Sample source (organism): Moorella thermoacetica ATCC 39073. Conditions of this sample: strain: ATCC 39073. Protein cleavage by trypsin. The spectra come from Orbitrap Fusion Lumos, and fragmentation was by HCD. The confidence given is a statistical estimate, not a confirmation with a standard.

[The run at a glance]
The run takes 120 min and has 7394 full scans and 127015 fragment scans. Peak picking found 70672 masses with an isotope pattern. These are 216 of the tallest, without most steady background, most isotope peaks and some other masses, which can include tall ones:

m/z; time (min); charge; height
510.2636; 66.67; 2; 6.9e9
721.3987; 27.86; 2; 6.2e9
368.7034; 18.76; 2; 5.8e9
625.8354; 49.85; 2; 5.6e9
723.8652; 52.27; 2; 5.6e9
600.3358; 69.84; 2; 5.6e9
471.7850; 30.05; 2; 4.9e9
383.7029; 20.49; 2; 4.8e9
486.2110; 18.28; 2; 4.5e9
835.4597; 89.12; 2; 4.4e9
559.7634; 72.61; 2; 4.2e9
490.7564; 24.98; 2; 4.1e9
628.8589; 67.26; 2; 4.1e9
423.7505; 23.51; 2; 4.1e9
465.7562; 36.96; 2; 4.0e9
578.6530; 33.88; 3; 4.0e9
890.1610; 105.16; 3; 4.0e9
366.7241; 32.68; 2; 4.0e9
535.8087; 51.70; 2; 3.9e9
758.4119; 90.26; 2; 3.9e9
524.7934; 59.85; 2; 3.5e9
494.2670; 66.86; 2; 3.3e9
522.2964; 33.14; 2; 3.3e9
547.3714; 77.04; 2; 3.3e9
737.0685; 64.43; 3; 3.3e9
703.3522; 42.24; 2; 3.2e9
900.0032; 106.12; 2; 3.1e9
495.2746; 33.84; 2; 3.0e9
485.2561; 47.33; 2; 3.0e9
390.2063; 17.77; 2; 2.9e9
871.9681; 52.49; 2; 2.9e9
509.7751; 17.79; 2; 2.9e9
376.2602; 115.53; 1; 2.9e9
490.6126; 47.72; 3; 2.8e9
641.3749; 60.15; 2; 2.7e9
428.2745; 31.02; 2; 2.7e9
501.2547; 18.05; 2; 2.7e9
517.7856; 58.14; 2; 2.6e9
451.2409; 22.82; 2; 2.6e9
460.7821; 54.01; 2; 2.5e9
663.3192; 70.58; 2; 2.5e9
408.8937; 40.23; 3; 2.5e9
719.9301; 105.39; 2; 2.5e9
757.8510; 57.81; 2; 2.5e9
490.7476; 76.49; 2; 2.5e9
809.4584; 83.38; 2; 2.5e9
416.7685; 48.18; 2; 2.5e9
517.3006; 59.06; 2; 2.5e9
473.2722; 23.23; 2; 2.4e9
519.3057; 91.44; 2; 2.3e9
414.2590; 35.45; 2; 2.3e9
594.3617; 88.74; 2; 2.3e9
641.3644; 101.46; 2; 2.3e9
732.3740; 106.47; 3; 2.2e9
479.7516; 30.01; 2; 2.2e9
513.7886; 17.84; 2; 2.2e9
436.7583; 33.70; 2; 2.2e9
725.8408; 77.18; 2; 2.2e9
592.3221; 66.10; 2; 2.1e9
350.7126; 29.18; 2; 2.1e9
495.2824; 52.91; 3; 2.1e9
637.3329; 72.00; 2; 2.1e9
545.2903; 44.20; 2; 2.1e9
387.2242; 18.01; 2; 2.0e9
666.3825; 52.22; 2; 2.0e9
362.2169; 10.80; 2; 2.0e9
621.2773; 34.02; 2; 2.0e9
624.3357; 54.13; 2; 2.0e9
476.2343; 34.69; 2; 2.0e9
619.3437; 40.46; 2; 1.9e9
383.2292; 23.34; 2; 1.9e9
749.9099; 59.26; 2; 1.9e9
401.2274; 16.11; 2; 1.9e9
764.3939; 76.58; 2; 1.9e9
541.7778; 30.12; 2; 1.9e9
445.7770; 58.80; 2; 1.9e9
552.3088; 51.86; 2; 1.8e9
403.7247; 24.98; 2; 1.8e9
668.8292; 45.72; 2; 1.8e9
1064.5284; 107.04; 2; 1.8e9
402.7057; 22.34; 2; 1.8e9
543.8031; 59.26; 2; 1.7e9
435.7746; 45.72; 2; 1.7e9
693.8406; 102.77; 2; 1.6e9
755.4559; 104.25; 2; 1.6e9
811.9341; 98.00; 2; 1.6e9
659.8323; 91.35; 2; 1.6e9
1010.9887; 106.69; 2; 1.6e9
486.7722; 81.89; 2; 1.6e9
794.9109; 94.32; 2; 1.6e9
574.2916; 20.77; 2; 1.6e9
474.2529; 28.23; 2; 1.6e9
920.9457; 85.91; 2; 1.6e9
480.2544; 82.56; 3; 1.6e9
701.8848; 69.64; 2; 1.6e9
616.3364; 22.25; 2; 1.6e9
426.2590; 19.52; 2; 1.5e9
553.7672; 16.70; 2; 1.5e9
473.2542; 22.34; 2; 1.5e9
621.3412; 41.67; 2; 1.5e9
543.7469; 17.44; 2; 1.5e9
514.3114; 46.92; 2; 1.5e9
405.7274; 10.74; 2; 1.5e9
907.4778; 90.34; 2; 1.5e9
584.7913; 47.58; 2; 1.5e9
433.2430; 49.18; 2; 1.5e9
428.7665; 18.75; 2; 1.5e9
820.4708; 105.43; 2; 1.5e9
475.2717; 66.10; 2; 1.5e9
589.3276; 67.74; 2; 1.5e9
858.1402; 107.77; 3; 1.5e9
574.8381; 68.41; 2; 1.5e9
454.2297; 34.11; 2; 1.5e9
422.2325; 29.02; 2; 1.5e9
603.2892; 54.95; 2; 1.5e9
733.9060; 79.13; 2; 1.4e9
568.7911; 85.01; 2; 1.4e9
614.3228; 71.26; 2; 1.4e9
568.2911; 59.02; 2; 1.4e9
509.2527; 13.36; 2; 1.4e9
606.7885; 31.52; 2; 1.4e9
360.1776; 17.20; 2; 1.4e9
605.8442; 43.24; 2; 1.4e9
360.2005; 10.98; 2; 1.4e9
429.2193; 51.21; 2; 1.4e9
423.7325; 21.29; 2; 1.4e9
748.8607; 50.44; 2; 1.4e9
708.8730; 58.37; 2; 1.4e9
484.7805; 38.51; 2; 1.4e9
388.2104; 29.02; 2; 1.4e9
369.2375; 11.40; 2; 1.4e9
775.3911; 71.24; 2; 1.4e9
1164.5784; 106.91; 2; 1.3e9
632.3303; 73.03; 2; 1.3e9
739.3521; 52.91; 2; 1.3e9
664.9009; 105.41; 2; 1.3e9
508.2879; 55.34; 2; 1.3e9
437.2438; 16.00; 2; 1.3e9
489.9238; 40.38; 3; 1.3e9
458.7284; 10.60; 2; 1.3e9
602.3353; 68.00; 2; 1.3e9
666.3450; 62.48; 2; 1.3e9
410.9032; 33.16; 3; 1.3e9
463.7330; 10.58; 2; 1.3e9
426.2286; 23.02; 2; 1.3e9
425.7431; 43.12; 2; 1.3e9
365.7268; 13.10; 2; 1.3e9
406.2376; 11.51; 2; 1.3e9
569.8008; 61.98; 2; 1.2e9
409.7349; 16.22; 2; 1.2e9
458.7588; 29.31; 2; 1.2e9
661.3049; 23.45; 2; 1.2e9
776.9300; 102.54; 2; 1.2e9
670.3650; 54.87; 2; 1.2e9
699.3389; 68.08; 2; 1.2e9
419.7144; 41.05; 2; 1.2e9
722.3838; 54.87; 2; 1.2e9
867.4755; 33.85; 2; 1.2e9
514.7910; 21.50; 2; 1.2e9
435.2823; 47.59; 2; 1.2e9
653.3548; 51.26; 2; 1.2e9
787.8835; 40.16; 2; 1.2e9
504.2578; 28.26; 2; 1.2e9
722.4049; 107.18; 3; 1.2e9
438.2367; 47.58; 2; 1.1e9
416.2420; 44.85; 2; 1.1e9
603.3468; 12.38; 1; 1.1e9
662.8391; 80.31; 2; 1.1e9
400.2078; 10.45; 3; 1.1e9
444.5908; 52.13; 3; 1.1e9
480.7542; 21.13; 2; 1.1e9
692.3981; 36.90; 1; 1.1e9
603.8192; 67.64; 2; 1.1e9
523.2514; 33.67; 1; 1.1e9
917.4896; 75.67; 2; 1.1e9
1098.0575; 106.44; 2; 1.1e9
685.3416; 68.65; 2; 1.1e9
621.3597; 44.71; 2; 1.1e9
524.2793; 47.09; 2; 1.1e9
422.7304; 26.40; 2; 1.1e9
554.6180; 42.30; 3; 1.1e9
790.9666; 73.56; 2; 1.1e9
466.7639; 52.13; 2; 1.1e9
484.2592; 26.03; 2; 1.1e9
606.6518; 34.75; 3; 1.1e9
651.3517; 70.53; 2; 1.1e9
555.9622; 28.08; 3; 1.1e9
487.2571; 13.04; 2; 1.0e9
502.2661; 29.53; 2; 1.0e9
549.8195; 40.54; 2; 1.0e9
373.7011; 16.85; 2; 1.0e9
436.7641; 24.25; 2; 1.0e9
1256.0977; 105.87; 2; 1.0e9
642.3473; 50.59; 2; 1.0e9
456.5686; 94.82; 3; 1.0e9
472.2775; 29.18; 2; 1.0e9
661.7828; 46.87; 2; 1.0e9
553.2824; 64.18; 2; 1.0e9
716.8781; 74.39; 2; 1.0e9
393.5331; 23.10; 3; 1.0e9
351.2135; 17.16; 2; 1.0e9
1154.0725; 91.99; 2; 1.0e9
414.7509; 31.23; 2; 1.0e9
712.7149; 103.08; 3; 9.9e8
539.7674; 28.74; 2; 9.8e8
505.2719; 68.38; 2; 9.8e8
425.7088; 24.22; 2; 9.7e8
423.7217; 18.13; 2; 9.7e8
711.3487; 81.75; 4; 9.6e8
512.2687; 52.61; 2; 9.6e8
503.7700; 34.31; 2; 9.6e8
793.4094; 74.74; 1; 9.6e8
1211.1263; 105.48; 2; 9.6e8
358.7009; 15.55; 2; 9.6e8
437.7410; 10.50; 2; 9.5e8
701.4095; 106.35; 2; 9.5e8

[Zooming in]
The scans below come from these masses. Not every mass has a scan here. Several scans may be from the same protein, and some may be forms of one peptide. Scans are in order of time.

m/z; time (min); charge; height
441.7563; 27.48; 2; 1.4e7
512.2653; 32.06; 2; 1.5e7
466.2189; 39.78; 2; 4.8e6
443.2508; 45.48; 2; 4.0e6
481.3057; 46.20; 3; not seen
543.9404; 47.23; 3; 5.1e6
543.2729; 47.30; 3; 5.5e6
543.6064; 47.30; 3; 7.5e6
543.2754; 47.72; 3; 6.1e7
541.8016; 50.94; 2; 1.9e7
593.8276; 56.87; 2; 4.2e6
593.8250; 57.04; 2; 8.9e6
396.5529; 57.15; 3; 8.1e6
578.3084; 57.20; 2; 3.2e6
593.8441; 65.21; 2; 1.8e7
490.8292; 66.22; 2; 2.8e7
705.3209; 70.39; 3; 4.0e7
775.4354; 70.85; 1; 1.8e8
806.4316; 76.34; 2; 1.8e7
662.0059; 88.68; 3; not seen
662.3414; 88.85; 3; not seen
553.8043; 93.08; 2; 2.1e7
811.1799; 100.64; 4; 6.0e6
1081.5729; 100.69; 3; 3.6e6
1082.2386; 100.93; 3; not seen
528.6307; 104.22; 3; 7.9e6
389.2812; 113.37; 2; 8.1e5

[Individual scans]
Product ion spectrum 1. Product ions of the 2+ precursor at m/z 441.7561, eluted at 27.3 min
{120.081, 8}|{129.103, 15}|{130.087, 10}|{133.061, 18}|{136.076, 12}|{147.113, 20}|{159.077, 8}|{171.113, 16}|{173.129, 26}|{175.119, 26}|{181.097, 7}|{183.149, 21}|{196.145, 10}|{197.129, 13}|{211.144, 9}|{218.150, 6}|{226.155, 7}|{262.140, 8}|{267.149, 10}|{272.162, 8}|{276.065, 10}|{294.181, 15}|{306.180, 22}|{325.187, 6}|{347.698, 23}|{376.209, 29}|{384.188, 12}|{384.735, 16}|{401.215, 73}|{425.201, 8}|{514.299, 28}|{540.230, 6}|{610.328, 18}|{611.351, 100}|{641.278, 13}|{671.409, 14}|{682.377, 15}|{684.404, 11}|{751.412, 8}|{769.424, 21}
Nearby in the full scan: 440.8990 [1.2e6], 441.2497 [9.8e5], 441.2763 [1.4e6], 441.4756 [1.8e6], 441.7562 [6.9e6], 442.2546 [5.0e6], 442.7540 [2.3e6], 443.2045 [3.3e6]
Proposed peptide: LGTPLPER
Est. probability: 99%
Other possibilities: none
Protein: N-acetylglucosaminyldiphosphoundecaprenol N-acetyl-beta-D-mannosaminyltransferase (Moth_2365, Q2RFZ2)
Peak assignments:
175.119	y1+
401.215	y3+
514.299	y4+
611.351	y5+
306.180	y5++
769.424	y7+
171.113	b2+
272.162	b3+
384.188	y3-NH3+
347.698	y6-H2O++
751.412	y7-H2O+
376.209	y7-H2O++
159.077	internal GT
183.149	internal PL-CO
211.144	internal PL

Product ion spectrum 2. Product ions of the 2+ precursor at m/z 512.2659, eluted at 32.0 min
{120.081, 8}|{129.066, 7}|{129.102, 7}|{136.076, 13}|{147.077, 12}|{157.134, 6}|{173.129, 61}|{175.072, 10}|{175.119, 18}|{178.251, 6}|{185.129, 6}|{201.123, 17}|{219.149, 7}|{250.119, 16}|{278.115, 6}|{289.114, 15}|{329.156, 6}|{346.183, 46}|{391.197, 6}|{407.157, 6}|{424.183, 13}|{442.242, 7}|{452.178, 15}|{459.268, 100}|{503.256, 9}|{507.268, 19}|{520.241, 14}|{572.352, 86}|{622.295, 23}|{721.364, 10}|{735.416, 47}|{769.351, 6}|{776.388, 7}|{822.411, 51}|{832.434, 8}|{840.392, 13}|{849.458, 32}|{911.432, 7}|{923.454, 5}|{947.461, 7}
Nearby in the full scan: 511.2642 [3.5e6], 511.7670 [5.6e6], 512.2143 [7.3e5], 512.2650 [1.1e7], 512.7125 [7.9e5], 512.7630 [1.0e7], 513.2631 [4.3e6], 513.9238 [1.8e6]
Proposed peptide: SSNYILGNR
Est. probability: 99%
Other possibilities: none
Protein: N-acetylglucosaminyldiphosphoundecaprenol N-acetyl-beta-D-mannosaminyltransferase (Moth_2365, Q2RFZ2)
Peak assignments:
175.119	y1+
346.183	y3+
459.268	y4+
572.352	y5+
735.416	y6+
849.458	y7+
175.072	b2+
289.114	b3+
452.178	b4+
329.156	y3-NH3+
442.242	y4-NH3+
832.434	y7-NH3+
147.077	a2+
424.183	a4+
503.256	prec-H2O++
250.119	internal NY-CO
278.115	internal NY
391.197	internal NYI
136.076	imm. Y

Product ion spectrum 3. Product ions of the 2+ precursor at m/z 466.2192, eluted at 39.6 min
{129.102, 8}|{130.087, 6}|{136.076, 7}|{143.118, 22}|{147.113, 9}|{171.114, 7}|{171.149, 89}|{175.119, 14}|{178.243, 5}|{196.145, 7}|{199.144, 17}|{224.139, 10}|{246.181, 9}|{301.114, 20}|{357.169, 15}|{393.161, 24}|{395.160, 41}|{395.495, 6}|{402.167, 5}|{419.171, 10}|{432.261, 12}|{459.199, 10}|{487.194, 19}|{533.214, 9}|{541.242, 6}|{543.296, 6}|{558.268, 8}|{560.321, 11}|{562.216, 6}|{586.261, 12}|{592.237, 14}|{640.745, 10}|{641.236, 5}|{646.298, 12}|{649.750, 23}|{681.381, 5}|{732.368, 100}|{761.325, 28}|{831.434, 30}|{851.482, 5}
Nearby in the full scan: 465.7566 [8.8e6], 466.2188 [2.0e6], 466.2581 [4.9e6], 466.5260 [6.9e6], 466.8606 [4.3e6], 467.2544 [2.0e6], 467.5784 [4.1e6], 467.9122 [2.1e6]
Proposed peptide: no reliable match

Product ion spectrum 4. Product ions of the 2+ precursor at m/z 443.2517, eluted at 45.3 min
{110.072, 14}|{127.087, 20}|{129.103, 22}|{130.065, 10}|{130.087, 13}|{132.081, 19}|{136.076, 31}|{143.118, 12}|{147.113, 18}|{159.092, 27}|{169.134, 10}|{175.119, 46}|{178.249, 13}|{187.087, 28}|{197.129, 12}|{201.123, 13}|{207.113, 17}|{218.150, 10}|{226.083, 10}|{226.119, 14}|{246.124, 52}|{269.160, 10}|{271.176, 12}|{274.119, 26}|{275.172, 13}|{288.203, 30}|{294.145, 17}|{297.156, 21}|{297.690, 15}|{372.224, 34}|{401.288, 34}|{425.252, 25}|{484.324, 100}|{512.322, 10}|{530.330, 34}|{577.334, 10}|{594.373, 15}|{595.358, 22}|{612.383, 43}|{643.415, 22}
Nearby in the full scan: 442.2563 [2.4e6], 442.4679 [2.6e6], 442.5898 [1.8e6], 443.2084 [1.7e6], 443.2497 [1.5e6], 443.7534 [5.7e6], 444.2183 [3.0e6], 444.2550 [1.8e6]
Proposed peptide: SWQPVLR
Est. probability: 95%
Other possibilities: none
Protein: Glycine cleavage H-protein (Moth_2218, Q2RGD2)
Peak assignments:
175.119	y1+
288.203	y2+
484.324	y4+
612.383	y5+
274.119	b2+
271.176	y2-NH3+
595.358	y5-NH3+
246.124	a2+
159.092	imm. W

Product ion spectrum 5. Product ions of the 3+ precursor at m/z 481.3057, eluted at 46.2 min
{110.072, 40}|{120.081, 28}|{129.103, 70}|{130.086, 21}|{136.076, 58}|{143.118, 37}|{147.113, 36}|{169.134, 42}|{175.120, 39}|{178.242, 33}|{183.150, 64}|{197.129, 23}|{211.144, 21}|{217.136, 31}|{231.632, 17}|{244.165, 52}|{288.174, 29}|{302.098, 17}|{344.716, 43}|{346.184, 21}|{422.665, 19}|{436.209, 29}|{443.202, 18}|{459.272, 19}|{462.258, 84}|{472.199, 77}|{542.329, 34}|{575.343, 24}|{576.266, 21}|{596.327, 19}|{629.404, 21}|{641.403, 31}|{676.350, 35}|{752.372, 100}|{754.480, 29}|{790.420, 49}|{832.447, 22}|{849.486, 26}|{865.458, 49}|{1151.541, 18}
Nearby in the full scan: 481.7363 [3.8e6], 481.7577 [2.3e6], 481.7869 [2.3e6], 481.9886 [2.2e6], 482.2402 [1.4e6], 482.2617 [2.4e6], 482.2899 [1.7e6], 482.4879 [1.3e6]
Proposed peptide: ARPHILLVGLGAPK
Est. probability: 99%
Other possibilities: none
Protein: N-acetylglucosaminyldiphosphoundecaprenol N-acetyl-beta-D-mannosaminyltransferase (Moth_2365, Q2RFZ2)
Peak assignments:
147.113	y1+
244.165	y2+
542.329	y6+
641.403	y7+
754.480	y8+
462.258	b4+
231.632	b4++
575.343	b5+
288.174	b5++
344.716	b6++
129.103	y1-H2O+
130.086	y1-NH3+
110.072	imm. H

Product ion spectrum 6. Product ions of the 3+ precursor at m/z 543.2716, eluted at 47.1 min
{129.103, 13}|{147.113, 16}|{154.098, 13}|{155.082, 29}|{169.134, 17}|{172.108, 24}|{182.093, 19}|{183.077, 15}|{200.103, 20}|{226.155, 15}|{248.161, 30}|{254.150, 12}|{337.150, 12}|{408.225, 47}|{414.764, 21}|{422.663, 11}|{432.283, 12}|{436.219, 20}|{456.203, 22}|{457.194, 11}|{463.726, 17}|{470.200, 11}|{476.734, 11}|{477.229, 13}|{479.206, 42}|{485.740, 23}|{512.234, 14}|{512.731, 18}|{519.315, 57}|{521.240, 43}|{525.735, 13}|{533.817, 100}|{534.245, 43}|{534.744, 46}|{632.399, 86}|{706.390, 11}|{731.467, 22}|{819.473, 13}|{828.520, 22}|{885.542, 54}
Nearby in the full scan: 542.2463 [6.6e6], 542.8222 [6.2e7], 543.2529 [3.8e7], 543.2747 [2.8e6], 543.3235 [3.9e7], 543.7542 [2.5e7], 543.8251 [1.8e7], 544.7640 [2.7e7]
Proposed peptide: AHMVTADGSGVVWAAR
Est. probability: 40%
Other possibilities: MDNDIYGSIKELTK as its M+1 isotope (15%)
Protein: N-acetylglucosaminyldiphosphoundecaprenol N-acetyl-beta-D-mannosaminyltransferase (Moth_2365, Q2RFZ2), if the peptide is right
Peak assignments under the best match: no ion series assigned
Further peaks fit a co-eluting peptide: QAGPVLSALTK (2+), giving y1+ 147.113, b2+ 200.103, y2+ 248.161, y4+ 432.283, y5+ 519.315, y6+ 632.399, y7+ 731.467, y8+ 828.520, y9+ 885.542

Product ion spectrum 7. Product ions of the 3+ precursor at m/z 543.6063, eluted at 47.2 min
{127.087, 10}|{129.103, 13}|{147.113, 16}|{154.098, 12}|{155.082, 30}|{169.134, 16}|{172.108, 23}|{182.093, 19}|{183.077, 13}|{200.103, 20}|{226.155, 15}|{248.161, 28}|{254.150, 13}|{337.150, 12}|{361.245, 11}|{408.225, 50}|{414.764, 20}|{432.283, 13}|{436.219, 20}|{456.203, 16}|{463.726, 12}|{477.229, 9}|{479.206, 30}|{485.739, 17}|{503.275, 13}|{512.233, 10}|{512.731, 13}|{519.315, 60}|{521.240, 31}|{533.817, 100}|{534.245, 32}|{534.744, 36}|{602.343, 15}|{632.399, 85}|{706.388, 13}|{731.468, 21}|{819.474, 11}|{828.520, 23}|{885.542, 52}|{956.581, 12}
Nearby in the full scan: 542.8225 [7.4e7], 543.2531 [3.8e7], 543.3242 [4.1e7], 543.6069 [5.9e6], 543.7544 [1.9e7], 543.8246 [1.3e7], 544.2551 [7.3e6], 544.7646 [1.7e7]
Proposed peptide: AHMVTADGSGVVWAAR as its M+1 isotope
Est. probability: 60%
Other possibilities: none
Protein: N-acetylglucosaminyldiphosphoundecaprenol N-acetyl-beta-D-mannosaminyltransferase (Moth_2365, Q2RFZ2), if the peptide is right
Peak assignments:
503.275	y4+
602.343	y5+

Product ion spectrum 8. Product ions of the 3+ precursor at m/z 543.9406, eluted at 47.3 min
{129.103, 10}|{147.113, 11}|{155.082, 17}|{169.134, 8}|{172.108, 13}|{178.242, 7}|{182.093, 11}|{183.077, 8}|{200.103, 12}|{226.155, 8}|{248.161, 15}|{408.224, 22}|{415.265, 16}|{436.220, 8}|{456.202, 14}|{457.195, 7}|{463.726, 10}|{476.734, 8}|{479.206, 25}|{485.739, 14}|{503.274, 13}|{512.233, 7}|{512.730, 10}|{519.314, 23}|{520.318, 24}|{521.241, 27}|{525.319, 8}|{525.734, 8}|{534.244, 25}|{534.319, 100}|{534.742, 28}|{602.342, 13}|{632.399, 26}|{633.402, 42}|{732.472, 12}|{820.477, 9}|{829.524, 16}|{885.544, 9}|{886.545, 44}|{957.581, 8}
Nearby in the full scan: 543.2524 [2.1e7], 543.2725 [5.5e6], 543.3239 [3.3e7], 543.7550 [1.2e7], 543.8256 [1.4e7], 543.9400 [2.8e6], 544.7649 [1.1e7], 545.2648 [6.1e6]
Proposed peptide: AHMVTADGSGVVWAAR as its M+2 isotope
Est. probability: 60%
Other possibilities: none
Protein: N-acetylglucosaminyldiphosphoundecaprenol N-acetyl-beta-D-mannosaminyltransferase (Moth_2365, Q2RFZ2), if the peptide is right
Peak assignments:
503.274	y4+
602.342	y5+

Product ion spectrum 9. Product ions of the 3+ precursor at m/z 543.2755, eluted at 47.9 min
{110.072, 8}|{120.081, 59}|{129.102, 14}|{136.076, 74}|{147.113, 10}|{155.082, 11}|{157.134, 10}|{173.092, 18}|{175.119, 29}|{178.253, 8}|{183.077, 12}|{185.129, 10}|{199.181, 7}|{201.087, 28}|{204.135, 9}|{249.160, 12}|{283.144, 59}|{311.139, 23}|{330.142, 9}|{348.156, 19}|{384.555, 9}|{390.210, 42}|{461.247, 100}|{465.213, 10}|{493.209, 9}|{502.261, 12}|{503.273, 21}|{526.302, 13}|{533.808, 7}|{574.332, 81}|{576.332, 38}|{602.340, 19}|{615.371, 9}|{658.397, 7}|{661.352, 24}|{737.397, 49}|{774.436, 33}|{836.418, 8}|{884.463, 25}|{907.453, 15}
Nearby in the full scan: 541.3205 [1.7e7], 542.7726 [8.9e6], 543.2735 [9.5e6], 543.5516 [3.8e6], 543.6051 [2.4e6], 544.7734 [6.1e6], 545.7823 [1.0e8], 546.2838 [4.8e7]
Proposed peptide: AHMVTADGSGVVWAAR
Est. probability: 60%
Other possibilities: none
Protein: N-acetylglucosaminyldiphosphoundecaprenol N-acetyl-beta-D-mannosaminyltransferase (Moth_2365, Q2RFZ2), if the peptide is right
Peak assignments:
175.119	y1+
503.273	y4+
602.340	y5+
884.463	y9-H2O+
110.072	imm. H

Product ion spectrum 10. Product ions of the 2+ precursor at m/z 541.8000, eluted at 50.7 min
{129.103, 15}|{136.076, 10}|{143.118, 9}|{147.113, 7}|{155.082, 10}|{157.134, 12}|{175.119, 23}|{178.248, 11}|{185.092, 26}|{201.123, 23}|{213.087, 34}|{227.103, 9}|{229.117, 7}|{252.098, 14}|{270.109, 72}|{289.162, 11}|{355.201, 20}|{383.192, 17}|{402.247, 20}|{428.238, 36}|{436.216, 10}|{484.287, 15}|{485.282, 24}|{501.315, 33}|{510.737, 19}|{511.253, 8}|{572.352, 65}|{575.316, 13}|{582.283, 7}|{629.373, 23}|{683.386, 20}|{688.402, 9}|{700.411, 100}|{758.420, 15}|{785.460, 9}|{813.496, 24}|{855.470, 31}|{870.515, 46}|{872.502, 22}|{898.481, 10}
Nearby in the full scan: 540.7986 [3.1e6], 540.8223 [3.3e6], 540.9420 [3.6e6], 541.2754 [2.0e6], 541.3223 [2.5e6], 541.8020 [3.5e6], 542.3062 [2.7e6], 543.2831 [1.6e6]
Proposed peptide: DPGLQAVINR
Est. probability: 99%
Other possibilities: none
Protein: N-acetylglucosaminyldiphosphoundecaprenol N-acetyl-beta-D-mannosaminyltransferase (Moth_2365, Q2RFZ2)
Peak assignments:
175.119	y1+
289.162	y2+
402.247	y3+
501.315	y4+
572.352	y5+
700.411	y6+
813.496	y7+
870.515	y8+
484.287	y9++
213.087	b2+
270.109	b3+
383.192	b4+
511.253	b5+
582.283	b6+
683.386	y6-NH3+
252.098	b3-H2O+
185.092	a2+
355.201	a4+
155.082	internal PG

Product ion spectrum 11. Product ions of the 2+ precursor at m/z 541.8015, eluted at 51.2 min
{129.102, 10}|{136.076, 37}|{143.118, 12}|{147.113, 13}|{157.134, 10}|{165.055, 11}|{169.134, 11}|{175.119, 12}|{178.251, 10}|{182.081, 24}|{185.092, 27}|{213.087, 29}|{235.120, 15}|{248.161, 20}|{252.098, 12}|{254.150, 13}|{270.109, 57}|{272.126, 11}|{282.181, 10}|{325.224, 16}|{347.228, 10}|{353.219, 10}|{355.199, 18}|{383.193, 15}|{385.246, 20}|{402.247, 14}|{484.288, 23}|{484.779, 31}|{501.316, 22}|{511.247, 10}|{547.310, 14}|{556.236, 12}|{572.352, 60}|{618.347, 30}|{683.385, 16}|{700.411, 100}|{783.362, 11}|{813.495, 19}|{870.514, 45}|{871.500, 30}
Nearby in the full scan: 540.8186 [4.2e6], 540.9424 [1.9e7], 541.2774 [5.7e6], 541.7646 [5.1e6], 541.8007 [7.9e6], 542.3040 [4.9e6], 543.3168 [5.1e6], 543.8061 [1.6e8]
The same precursor as scan 10 and at about the same time. Shared peaks include scan 10's y1+, y3+, y4+, y5+, y6+, y7+, y8+ and y9++.
Proposed peptide: DPGLQAVINR
Est. probability: 99%
Other possibilities: none
Protein: N-acetylglucosaminyldiphosphoundecaprenol N-acetyl-beta-D-mannosaminyltransferase (Moth_2365, Q2RFZ2)
Peak assignments:
175.119	y1+
402.247	y3+
501.316	y4+
572.352	y5+
700.411	y6+
813.495	y7+
870.514	y8+
484.288	y9++
213.087	b2+
270.109	b3+
383.193	b4+
511.247	b5+
683.385	y6-NH3+
252.098	b3-H2O+
185.092	a2+
355.199	a4+

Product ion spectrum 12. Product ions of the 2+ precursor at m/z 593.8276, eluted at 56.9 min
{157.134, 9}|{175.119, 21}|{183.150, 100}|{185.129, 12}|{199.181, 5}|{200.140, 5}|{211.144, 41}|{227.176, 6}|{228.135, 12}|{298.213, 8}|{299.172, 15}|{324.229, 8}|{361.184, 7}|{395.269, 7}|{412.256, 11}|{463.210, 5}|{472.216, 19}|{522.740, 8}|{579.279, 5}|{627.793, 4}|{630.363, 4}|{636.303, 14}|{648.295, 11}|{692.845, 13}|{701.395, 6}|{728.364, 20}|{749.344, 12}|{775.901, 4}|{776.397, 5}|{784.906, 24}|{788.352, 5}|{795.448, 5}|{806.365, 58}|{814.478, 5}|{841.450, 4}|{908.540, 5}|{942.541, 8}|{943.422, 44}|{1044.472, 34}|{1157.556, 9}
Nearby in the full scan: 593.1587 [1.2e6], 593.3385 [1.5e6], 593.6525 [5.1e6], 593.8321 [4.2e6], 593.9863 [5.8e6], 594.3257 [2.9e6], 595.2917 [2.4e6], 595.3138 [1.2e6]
Proposed peptide: FMLAVLHEAR
Est. probability: 90%
Other possibilities: none
Protein: N-acetylglucosaminyldiphosphoundecaprenol N-acetyl-beta-D-mannosaminyltransferase (Moth_2365, Q2RFZ2)
Peak assignments:
175.119	y1+
795.448	y7+
908.540	y8+

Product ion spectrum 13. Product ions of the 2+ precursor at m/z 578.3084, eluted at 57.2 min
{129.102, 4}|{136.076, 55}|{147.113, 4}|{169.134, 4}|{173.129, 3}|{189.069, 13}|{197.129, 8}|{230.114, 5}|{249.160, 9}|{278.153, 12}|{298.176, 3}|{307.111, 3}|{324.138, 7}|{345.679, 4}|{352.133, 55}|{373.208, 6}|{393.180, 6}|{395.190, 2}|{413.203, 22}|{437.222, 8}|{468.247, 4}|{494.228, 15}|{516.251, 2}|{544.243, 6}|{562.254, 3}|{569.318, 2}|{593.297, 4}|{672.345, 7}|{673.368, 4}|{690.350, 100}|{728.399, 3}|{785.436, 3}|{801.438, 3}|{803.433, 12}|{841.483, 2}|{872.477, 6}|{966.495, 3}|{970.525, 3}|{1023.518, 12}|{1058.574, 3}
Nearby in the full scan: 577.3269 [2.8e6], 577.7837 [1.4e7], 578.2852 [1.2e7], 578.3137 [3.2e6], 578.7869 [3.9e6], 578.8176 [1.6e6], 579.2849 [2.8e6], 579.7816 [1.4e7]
Proposed peptide: NAEIAYLAYK
Est. probability: 60%
Other possibilities: none
Protein: N-acetylglucosaminyldiphosphoundecaprenol N-acetyl-beta-D-mannosaminyltransferase (Moth_2365, Q2RFZ2), if the peptide is right
Peak assignments:
147.113	y1+
728.399	y6+
841.483	y7+
970.525	y8+
129.102	y1-H2O+
136.076	imm. Y

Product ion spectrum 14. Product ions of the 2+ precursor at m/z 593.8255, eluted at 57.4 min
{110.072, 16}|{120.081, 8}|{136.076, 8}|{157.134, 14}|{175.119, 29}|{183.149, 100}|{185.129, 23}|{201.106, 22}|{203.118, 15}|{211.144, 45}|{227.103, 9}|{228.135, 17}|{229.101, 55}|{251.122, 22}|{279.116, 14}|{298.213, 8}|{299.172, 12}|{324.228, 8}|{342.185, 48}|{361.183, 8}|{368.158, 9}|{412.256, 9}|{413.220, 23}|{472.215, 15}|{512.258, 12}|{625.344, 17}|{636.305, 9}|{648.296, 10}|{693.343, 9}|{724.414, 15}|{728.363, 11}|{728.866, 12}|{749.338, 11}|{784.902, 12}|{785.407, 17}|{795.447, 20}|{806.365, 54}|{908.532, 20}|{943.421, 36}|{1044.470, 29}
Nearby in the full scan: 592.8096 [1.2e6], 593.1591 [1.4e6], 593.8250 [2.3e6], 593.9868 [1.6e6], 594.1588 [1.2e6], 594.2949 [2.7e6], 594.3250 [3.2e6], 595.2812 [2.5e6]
Same precursor as scan 12. Shared peaks include scan 12's y1+, y7+ and y8+.
Proposed peptide: FMLAVLHEAR
Est. probability: 99%
Other possibilities: none
Protein: N-acetylglucosaminyldiphosphoundecaprenol N-acetyl-beta-D-mannosaminyltransferase (Moth_2365, Q2RFZ2)
Peak assignments:
175.119	y1+
512.258	y4+
625.344	y5+
724.414	y6+
795.447	y7+
908.532	y8+
279.116	b2+
251.122	a2+
110.072	imm. H
120.081	imm. F

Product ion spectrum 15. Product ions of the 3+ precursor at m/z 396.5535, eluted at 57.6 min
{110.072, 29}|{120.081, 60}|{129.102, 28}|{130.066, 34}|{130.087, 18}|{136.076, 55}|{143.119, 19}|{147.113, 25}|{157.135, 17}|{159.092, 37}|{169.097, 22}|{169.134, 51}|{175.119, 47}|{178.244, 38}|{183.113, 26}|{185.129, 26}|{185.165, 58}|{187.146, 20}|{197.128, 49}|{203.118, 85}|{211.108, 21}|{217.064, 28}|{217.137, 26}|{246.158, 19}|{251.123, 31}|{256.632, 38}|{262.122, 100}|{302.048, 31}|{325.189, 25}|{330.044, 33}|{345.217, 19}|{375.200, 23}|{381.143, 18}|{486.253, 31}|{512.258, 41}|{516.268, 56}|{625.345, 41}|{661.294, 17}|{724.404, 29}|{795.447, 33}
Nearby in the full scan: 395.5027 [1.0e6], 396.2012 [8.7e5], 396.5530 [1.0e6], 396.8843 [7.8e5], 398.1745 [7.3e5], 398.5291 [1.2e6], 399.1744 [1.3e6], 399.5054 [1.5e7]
Proposed peptide: FMLAVLHEAR as its M+1 isotope
Est. probability: 99%
Other possibilities: none
Protein: N-acetylglucosaminyldiphosphoundecaprenol N-acetyl-beta-D-mannosaminyltransferase (Moth_2365, Q2RFZ2)
Peak assignments:
175.119	y1+
246.158	y2+
375.200	y3+
512.258	y4+
256.632	y4++
625.345	y5+
724.404	y6+
795.447	y7+
251.123	a2+
110.072	imm. H
120.081	imm. F

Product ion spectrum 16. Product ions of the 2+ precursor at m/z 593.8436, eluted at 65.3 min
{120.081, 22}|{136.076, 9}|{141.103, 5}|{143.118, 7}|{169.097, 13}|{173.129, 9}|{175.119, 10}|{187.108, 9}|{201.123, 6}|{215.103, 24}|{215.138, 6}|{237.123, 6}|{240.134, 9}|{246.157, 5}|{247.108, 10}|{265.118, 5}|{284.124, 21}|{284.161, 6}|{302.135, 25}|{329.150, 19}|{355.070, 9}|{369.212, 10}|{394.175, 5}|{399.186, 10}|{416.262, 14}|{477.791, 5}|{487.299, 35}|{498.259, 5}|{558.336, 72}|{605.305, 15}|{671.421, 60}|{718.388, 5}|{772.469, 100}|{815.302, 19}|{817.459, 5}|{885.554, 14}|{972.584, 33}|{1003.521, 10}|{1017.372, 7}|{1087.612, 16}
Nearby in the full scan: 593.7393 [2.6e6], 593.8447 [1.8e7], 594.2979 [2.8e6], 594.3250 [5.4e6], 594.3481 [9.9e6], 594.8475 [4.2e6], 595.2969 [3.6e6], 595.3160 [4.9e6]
Proposed peptide: VDSLTLAAAVAR
Est. probability: 99%
Other possibilities: none
Protein: N-acetylglucosaminyldiphosphoundecaprenol N-acetyl-beta-D-mannosaminyltransferase (Moth_2365, Q2RFZ2)
Peak assignments:
175.119	y1+
246.157	y2+
416.262	y4+
487.299	y5+
558.336	y6+
671.421	y7+
772.469	y8+
885.554	y9+
972.584	y10+
1087.612	y11+
215.103	b2+
302.135	b3+
477.791	y10-H2O++
284.124	b3-H2O+
498.259	b5-H2O+
187.108	a2+
173.129	internal SL-CO
201.123	internal SL
215.138	internal LT
Further peaks fit a co-eluting peptide: LAGEVIPGFER (2+), giving y5+ 605.305, y6+ 718.388, y7+ 817.459, y9+ 1003.521

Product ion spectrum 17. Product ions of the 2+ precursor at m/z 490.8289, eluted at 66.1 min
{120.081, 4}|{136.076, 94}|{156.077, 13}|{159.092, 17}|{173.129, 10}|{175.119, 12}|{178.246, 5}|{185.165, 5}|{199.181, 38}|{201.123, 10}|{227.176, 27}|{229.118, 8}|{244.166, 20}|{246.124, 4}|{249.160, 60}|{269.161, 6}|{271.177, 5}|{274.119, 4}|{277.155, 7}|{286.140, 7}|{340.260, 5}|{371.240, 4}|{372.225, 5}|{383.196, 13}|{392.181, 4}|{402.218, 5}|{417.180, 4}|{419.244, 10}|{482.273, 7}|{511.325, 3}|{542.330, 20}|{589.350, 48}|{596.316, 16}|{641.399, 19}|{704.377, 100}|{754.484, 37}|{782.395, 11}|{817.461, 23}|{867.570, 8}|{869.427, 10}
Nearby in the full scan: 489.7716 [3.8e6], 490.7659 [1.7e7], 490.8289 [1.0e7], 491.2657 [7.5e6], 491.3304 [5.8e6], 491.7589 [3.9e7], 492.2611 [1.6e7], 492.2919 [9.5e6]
Relative to scan 5, the neutral mass is about 461.25 Da lighter. Recurring here: that scan's y2+, y6+, y7+ and y8+.
Proposed peptide: ILLVGLGAPK
Est. probability: 99%
Other possibilities: none
Protein: N-acetylglucosaminyldiphosphoundecaprenol N-acetyl-beta-D-mannosaminyltransferase (Moth_2365, Q2RFZ2)
Peak assignments:
244.166	y2+
372.225	y4+
542.330	y6+
641.399	y7+
754.484	y8+
867.570	y9+
227.176	b2+
340.260	b3+
199.181	a2+

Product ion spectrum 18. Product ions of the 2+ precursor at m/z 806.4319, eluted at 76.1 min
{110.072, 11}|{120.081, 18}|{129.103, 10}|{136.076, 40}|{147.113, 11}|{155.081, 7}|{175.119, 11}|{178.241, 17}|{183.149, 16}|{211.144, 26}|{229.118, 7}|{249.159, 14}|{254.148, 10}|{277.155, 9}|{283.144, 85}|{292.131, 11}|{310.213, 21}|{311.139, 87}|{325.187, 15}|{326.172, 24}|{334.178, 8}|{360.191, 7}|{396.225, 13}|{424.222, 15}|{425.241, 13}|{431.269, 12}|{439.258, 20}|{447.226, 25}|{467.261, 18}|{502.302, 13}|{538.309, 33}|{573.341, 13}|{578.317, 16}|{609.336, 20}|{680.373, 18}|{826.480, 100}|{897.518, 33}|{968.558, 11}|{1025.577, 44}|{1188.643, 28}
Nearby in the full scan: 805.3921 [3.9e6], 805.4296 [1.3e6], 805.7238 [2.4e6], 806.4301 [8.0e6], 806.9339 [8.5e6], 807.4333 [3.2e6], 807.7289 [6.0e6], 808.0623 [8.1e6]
Proposed peptide: FYLYGAAPGVAAAAAAK
Est. probability: 99%
Other possibilities: none
Protein: N-acetylglucosaminyldiphosphoundecaprenol N-acetyl-beta-D-mannosaminyltransferase (Moth_2365, Q2RFZ2)
Peak assignments:
147.113	y1+
431.269	y5+
502.302	y6+
573.341	y7+
826.480	y10+
897.518	y11+
968.558	y12+
1025.577	y13+
1188.643	y14+
311.139	b2+
424.222	b3+
129.103	y1-H2O+
283.144	a2+
396.225	a3+
155.081	internal PG
249.159	internal YL-CO
254.148	internal PGV
277.155	internal YL
292.131	internal YGA
325.187	internal APGV
334.178	internal LYG
467.261	internal PGVAAA
120.081	imm. F
136.076	imm. Y

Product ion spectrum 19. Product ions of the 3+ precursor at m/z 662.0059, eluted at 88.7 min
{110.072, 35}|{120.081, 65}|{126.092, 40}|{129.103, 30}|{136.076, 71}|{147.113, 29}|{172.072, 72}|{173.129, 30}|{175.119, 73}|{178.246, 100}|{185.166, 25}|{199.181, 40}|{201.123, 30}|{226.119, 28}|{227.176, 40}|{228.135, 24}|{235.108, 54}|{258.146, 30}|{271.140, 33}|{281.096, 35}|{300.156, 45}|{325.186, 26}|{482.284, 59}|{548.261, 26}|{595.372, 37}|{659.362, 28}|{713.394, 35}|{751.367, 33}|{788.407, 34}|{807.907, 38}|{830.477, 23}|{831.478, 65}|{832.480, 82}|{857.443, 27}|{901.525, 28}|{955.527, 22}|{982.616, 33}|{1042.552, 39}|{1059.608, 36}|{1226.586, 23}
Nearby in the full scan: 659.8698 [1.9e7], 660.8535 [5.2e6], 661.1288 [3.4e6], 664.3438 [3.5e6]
Proposed peptide: APGENAGLFAGPLEYAIHR as its M+1 isotope
Est. probability: 40%
Other possibilities: APGEN(deam)AGLFAGPLEYAIHR (20%)
Protein: Glycine cleavage H-protein (Moth_2218, Q2RGD2), if the peptide is right
Peak assignments under the best match:
175.119	y1+
659.362	y5+
788.407	y6+
226.119	b3+
713.394	y13-H2O++
110.072	imm. H
120.081	imm. F
136.076	imm. Y

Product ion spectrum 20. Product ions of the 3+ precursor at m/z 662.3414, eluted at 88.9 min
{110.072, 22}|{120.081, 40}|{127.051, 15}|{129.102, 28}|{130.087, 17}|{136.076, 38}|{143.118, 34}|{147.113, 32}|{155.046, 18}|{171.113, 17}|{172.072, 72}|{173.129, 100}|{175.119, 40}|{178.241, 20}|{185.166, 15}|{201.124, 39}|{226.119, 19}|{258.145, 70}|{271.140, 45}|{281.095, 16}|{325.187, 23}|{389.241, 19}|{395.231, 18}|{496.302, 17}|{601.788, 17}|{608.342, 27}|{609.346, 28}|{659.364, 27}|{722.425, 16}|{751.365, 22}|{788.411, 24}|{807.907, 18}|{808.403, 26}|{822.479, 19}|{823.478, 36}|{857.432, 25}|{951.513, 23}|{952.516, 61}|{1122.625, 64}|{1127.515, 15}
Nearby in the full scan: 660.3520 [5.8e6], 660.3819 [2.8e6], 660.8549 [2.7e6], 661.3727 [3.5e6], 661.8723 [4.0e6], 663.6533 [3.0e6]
Proposed peptide: APGENAGLFAGPLEYAIHR as its M+2 isotope
Est. probability: 70%
Other possibilities: APGEN(deam)AGLFAGPLEYAIHR as its M+1 isotope (5%)
Protein: Glycine cleavage H-protein (Moth_2218, Q2RGD2), if the peptide is right
Peak assignments under the best match:
175.119	y1+
496.302	y4+
659.364	y5+
788.411	y6+
226.119	b3+
857.432	b9+
110.072	imm. H
120.081	imm. F
136.076	imm. Y

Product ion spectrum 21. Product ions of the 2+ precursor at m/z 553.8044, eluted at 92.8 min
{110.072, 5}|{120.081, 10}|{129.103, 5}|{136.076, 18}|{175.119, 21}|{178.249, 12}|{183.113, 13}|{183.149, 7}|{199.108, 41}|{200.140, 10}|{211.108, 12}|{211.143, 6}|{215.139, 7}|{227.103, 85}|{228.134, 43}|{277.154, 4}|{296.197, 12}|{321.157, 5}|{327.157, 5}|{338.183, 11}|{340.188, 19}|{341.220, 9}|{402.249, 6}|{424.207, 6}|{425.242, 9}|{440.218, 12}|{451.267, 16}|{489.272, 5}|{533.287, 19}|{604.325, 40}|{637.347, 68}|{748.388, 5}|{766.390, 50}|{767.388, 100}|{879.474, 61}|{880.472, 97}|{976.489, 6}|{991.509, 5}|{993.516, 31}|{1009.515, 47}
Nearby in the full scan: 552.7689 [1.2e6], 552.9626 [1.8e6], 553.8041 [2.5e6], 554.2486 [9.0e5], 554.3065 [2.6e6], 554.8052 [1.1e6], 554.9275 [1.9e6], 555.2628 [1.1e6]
Proposed peptide: LNLEWLYR
Est. probability: 99%
Other possibilities: none
Protein: N-acetylglucosaminyldiphosphoundecaprenol N-acetyl-beta-D-mannosaminyltransferase (Moth_2365, Q2RFZ2)
Peak assignments:
175.119	y1+
338.183	y2+
451.267	y3+
637.347	y4+
766.390	y5+
879.474	y6+
993.516	y7+
228.134	b2+
341.220	b3+
321.157	y2-NH3+
976.489	y7-NH3+
211.108	b2-NH3+
200.140	a2+
136.076	imm. Y

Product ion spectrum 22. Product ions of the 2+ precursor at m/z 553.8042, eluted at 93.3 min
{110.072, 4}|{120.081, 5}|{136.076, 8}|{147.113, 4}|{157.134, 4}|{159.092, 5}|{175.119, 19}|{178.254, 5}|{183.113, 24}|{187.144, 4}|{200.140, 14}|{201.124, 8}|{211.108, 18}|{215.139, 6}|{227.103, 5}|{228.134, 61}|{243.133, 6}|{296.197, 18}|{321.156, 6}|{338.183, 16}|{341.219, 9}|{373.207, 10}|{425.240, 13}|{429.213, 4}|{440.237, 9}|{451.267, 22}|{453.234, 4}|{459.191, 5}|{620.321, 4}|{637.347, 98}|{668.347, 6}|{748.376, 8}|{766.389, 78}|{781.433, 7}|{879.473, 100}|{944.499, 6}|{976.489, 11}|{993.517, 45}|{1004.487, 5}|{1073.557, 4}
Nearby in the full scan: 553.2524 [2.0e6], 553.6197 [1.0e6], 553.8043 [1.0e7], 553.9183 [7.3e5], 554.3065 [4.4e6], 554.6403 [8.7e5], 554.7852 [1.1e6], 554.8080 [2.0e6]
The same precursor as scan 21. Recurring here: scan 21's b3+, y1+, y2+, y3+, y4+, y5+, y6+ and y7+.
Proposed peptide: LNLEWLYR
Est. probability: 99%
Other possibilities: none
Protein: N-acetylglucosaminyldiphosphoundecaprenol N-acetyl-beta-D-mannosaminyltransferase (Moth_2365, Q2RFZ2)
Peak assignments:
175.119	y1+
338.183	y2+
451.267	y3+
637.347	y4+
766.389	y5+
879.473	y6+
440.237	y6++
993.517	y7+
228.134	b2+
341.219	b3+
321.156	y2-NH3+
620.321	y4-NH3+
748.376	y5-H2O+
976.489	y7-NH3+
211.108	b2-NH3+
453.234	b4-NH3+
200.140	a2+
215.139	internal LE-CO
243.133	internal LE
429.213	internal LEW
136.076	imm. Y
159.092	imm. W

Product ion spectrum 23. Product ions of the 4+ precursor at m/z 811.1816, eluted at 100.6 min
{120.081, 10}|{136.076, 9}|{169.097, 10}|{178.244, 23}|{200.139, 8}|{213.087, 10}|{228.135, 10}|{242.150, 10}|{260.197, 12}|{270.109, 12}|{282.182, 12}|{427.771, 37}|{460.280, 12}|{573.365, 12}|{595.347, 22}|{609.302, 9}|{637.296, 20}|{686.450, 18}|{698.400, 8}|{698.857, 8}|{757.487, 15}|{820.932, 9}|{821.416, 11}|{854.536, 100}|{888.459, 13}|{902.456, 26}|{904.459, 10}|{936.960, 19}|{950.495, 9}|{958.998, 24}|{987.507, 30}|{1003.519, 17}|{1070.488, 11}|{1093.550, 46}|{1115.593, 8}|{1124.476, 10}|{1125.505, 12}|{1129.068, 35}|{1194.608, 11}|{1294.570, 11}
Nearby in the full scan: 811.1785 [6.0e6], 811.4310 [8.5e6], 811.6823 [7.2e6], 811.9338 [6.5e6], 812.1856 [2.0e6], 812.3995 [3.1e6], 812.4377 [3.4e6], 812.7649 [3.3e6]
Proposed peptide: LQEEHPGLVIAGTTHGYLGPDAMPALLAEIK
Est. probability: 99%
Other possibilities: none
Protein: N-acetylglucosaminyldiphosphoundecaprenol N-acetyl-beta-D-mannosaminyltransferase (Moth_2365, Q2RFZ2)
Peak assignments:
260.197	y2+
460.280	y4+
573.365	y5+
686.450	y6+
757.487	y7+
854.536	y8+
427.771	y8++
242.150	b2+
637.296	b5+
904.459	b8+
1003.519	b9+
820.932	b16++
902.456	b17++
958.998	b18++
987.507	b19++
1093.550	b21++
1129.068	b22++
1194.608	b23++
950.495	b18-NH3++
609.302	a5+
169.097	internal PA
213.087	internal PD
270.109	internal GPD
282.182	internal PAL
595.347	internal PALLAE
136.076	imm. Y

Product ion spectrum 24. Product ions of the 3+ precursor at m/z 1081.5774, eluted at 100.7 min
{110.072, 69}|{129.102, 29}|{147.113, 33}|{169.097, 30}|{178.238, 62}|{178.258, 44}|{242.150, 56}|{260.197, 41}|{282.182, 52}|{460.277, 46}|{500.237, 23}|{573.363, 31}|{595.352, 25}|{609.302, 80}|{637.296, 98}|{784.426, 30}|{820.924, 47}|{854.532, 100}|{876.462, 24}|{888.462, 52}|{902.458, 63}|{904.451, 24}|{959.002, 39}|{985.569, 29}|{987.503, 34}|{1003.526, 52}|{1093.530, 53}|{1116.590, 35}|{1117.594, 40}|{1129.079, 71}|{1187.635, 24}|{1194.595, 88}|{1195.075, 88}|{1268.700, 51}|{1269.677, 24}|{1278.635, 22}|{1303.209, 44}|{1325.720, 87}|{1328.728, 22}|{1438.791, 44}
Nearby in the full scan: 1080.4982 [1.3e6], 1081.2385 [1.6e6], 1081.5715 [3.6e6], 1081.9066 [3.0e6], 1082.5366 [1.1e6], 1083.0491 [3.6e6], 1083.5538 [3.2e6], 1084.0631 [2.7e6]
Proposed peptide: LQEEHPGLVIAGTTHGYLGPDAMPALLAEIK as its M+1 isotope
Est. probability: 99%
Other possibilities: none
Protein: N-acetylglucosaminyldiphosphoundecaprenol N-acetyl-beta-D-mannosaminyltransferase (Moth_2365, Q2RFZ2)
Peak assignments:
147.113	y1+
260.197	y2+
460.277	y4+
573.363	y5+
854.532	y8+
985.569	y9+
1268.700	y12+
1325.720	y13+
1438.791	y14+
1303.209	y26++
242.150	b2+
500.237	b4+
637.296	b5+
904.451	b8+
1003.526	b9+
1116.590	b10+
1187.635	b11+
820.924	b16++
902.458	b17++
959.002	b18++
987.503	b19++
1093.530	b21++
1129.079	b22++
1194.595	b23++
1278.635	b25++
129.102	y1-H2O+
609.302	a5+
876.462	a8+
169.097	internal PA
282.182	internal PAL
110.072	imm. H
1117.594	b10+ isotope

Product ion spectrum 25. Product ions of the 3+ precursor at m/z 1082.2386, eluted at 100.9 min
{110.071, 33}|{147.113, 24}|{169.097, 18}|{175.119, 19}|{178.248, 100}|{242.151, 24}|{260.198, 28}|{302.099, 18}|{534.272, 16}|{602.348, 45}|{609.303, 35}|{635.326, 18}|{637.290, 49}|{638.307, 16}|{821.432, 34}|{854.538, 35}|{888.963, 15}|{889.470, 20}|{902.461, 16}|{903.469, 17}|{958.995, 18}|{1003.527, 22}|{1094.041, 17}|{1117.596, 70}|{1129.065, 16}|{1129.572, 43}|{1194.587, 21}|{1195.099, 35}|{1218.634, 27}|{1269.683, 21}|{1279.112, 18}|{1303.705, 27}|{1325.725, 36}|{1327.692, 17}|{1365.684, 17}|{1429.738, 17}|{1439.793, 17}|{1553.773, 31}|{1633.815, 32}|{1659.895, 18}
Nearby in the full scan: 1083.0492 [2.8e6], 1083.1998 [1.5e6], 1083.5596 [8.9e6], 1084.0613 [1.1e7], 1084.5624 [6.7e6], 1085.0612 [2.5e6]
Proposed peptide: LQEEHPGLVIAGTTHGYLGPDAMPALLAEIK as its M+3 isotope
Est. probability: 90%
Other possibilities: none
Protein: N-acetylglucosaminyldiphosphoundecaprenol N-acetyl-beta-D-mannosaminyltransferase (Moth_2365, Q2RFZ2)
Peak assignments:
147.113	y1+
260.198	y2+
854.538	y8+
1325.725	y13+
242.151	b2+
637.290	b5+
1003.527	b9+
902.461	b17++
958.995	b18++
1129.065	b22++
1194.587	b23++
821.432	y16-NH3++
889.470	y17-H2O++
1327.692	b13-H2O+
1429.738	b14-NH3+
609.303	a5+
110.071	imm. H
1129.572	b22++ isotope
1195.099	b23++ isotope

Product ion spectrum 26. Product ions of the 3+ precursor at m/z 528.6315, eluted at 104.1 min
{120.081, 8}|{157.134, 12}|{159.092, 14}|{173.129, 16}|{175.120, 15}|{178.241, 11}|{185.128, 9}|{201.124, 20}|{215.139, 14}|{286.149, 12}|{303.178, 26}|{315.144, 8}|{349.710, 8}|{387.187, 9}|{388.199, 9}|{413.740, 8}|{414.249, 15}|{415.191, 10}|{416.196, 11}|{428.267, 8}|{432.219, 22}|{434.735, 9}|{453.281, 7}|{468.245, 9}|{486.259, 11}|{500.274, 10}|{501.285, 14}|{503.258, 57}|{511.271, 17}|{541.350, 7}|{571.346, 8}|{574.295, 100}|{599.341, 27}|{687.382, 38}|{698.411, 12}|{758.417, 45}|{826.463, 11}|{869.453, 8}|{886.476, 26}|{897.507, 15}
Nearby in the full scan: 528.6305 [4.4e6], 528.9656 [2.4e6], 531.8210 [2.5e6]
Proposed peptide: VTGIDLVQALAAEGAR
Est. probability: 99%
Other possibilities: none
Protein: N-acetylglucosaminyldiphosphoundecaprenol N-acetyl-beta-D-mannosaminyltransferase (Moth_2365, Q2RFZ2)
Peak assignments:
175.120	y1+
303.178	y3+
432.219	y4+
503.258	y5+
574.295	y6+
687.382	y7+
758.417	y8+
886.476	y9+
201.124	b2+
486.259	b5+
599.341	b6+
698.411	b7+
826.463	b8+
897.507	b9+
286.149	y3-NH3+
415.191	y4-NH3+
869.453	y9-NH3+
434.735	y9-H2O++
468.245	b5-H2O+
173.129	a2+
571.346	a6+
157.134	internal AL-CO
185.128	internal AL
387.187	internal TGID

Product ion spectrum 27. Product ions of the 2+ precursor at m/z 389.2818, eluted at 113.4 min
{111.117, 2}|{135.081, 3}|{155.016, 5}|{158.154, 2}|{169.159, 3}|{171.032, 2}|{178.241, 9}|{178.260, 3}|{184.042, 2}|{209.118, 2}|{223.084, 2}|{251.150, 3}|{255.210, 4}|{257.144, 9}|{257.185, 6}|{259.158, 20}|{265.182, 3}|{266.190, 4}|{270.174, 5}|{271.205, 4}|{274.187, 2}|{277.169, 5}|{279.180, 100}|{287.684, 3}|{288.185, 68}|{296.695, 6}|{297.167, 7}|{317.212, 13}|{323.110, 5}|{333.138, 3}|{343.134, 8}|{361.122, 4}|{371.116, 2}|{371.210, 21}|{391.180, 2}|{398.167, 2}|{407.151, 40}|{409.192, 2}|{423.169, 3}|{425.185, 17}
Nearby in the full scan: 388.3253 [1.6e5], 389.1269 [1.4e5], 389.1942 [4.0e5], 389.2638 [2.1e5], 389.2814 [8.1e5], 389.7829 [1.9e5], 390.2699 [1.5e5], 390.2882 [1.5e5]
Proposed peptide: no peptide assigned

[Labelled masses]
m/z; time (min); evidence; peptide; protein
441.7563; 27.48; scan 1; LGTPLPER; N-acetylglucosaminyldiphosphoundecaprenol N-acetyl-beta-D-mannosaminyltransferase (Q2RFZ2)
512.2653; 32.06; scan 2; SSNYILGNR; N-acetylglucosaminyldiphosphoundecaprenol N-acetyl-beta-D-mannosaminyltransferase (Q2RFZ2)
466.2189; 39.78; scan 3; not assigned; -
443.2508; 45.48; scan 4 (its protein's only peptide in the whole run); SWQPVLR; Glycine cleavage H-protein (Q2RGD2) (rests on one peptide)
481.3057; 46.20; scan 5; ARPHILLVGLGAPK; N-acetylglucosaminyldiphosphoundecaprenol N-acetyl-beta-D-mannosaminyltransferase (Q2RFZ2)
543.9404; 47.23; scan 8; AHMVTADGSGVVWAAR as its M+2 isotope (uncertain); N-acetylglucosaminyldiphosphoundecaprenol N-acetyl-beta-D-mannosaminyltransferase (Q2RFZ2), if the peptide is right
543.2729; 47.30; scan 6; AHMVTADGSGVVWAAR (only a guess); N-acetylglucosaminyldiphosphoundecaprenol N-acetyl-beta-D-mannosaminyltransferase (Q2RFZ2), if the peptide is right
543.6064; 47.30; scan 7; AHMVTADGSGVVWAAR as its M+1 isotope (uncertain); N-acetylglucosaminyldiphosphoundecaprenol N-acetyl-beta-D-mannosaminyltransferase (Q2RFZ2), if the peptide is right
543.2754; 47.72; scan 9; AHMVTADGSGVVWAAR (uncertain); N-acetylglucosaminyldiphosphoundecaprenol N-acetyl-beta-D-mannosaminyltransferase (Q2RFZ2), if the peptide is right
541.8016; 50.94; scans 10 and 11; DPGLQAVINR; N-acetylglucosaminyldiphosphoundecaprenol N-acetyl-beta-D-mannosaminyltransferase (Q2RFZ2)
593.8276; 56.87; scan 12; FMLAVLHEAR; N-acetylglucosaminyldiphosphoundecaprenol N-acetyl-beta-D-mannosaminyltransferase (Q2RFZ2)
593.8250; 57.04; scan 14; FMLAVLHEAR; N-acetylglucosaminyldiphosphoundecaprenol N-acetyl-beta-D-mannosaminyltransferase (Q2RFZ2)
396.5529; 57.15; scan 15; FMLAVLHEAR as its M+1 isotope; N-acetylglucosaminyldiphosphoundecaprenol N-acetyl-beta-D-mannosaminyltransferase (Q2RFZ2)
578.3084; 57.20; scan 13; NAEIAYLAYK (uncertain); N-acetylglucosaminyldiphosphoundecaprenol N-acetyl-beta-D-mannosaminyltransferase (Q2RFZ2), if the peptide is right
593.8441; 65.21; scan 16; VDSLTLAAAVAR; N-acetylglucosaminyldiphosphoundecaprenol N-acetyl-beta-D-mannosaminyltransferase (Q2RFZ2)
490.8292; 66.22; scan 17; ILLVGLGAPK; N-acetylglucosaminyldiphosphoundecaprenol N-acetyl-beta-D-mannosaminyltransferase (Q2RFZ2)
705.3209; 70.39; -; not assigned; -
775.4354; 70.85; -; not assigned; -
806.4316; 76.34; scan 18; FYLYGAAPGVAAAAAAK; N-acetylglucosaminyldiphosphoundecaprenol N-acetyl-beta-D-mannosaminyltransferase (Q2RFZ2)
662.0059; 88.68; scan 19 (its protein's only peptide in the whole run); APGENAGLFAGPLEYAIHR as its M+1 isotope (only a guess); Glycine cleavage H-protein (Q2RGD2), if the peptide is right (rests on one peptide)
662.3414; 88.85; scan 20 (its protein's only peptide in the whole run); APGENAGLFAGPLEYAIHR as its M+2 isotope (uncertain); Glycine cleavage H-protein (Q2RGD2), if the peptide is right (rests on one peptide)
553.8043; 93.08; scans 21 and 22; LNLEWLYR; N-acetylglucosaminyldiphosphoundecaprenol N-acetyl-beta-D-mannosaminyltransferase (Q2RFZ2)
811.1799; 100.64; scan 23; LQEEHPGLVIAGTTHGYLGPDAMPALLAEIK; N-acetylglucosaminyldiphosphoundecaprenol N-acetyl-beta-D-mannosaminyltransferase (Q2RFZ2)
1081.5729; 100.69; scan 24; LQEEHPGLVIAGTTHGYLGPDAMPALLAEIK as its M+1 isotope; N-acetylglucosaminyldiphosphoundecaprenol N-acetyl-beta-D-mannosaminyltransferase (Q2RFZ2)
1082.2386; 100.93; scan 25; LQEEHPGLVIAGTTHGYLGPDAMPALLAEIK as its M+3 isotope; N-acetylglucosaminyldiphosphoundecaprenol N-acetyl-beta-D-mannosaminyltransferase (Q2RFZ2)
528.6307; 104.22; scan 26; VTGIDLVQALAAEGAR; N-acetylglucosaminyldiphosphoundecaprenol N-acetyl-beta-D-mannosaminyltransferase (Q2RFZ2)
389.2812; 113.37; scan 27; not assigned; -

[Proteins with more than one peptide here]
- Scans 1, 2, 5, 10, 11, 12, 14, 15, 16, 17, 18, 21, 22, 23, 24, 25 and 26: 11 peptides of N-acetylglucosaminyldiphosphoundecaprenol N-acetyl-beta-D-mannosaminyltransferase (Moth_2365, Q2RFZ2). These scans cover residues 2-22, 49-58, 76-99, 104-151, 153-166, 207-214 and 231-240 of its 243 residues. Scans 6, 7, 8, 9 and 13 may belong here too.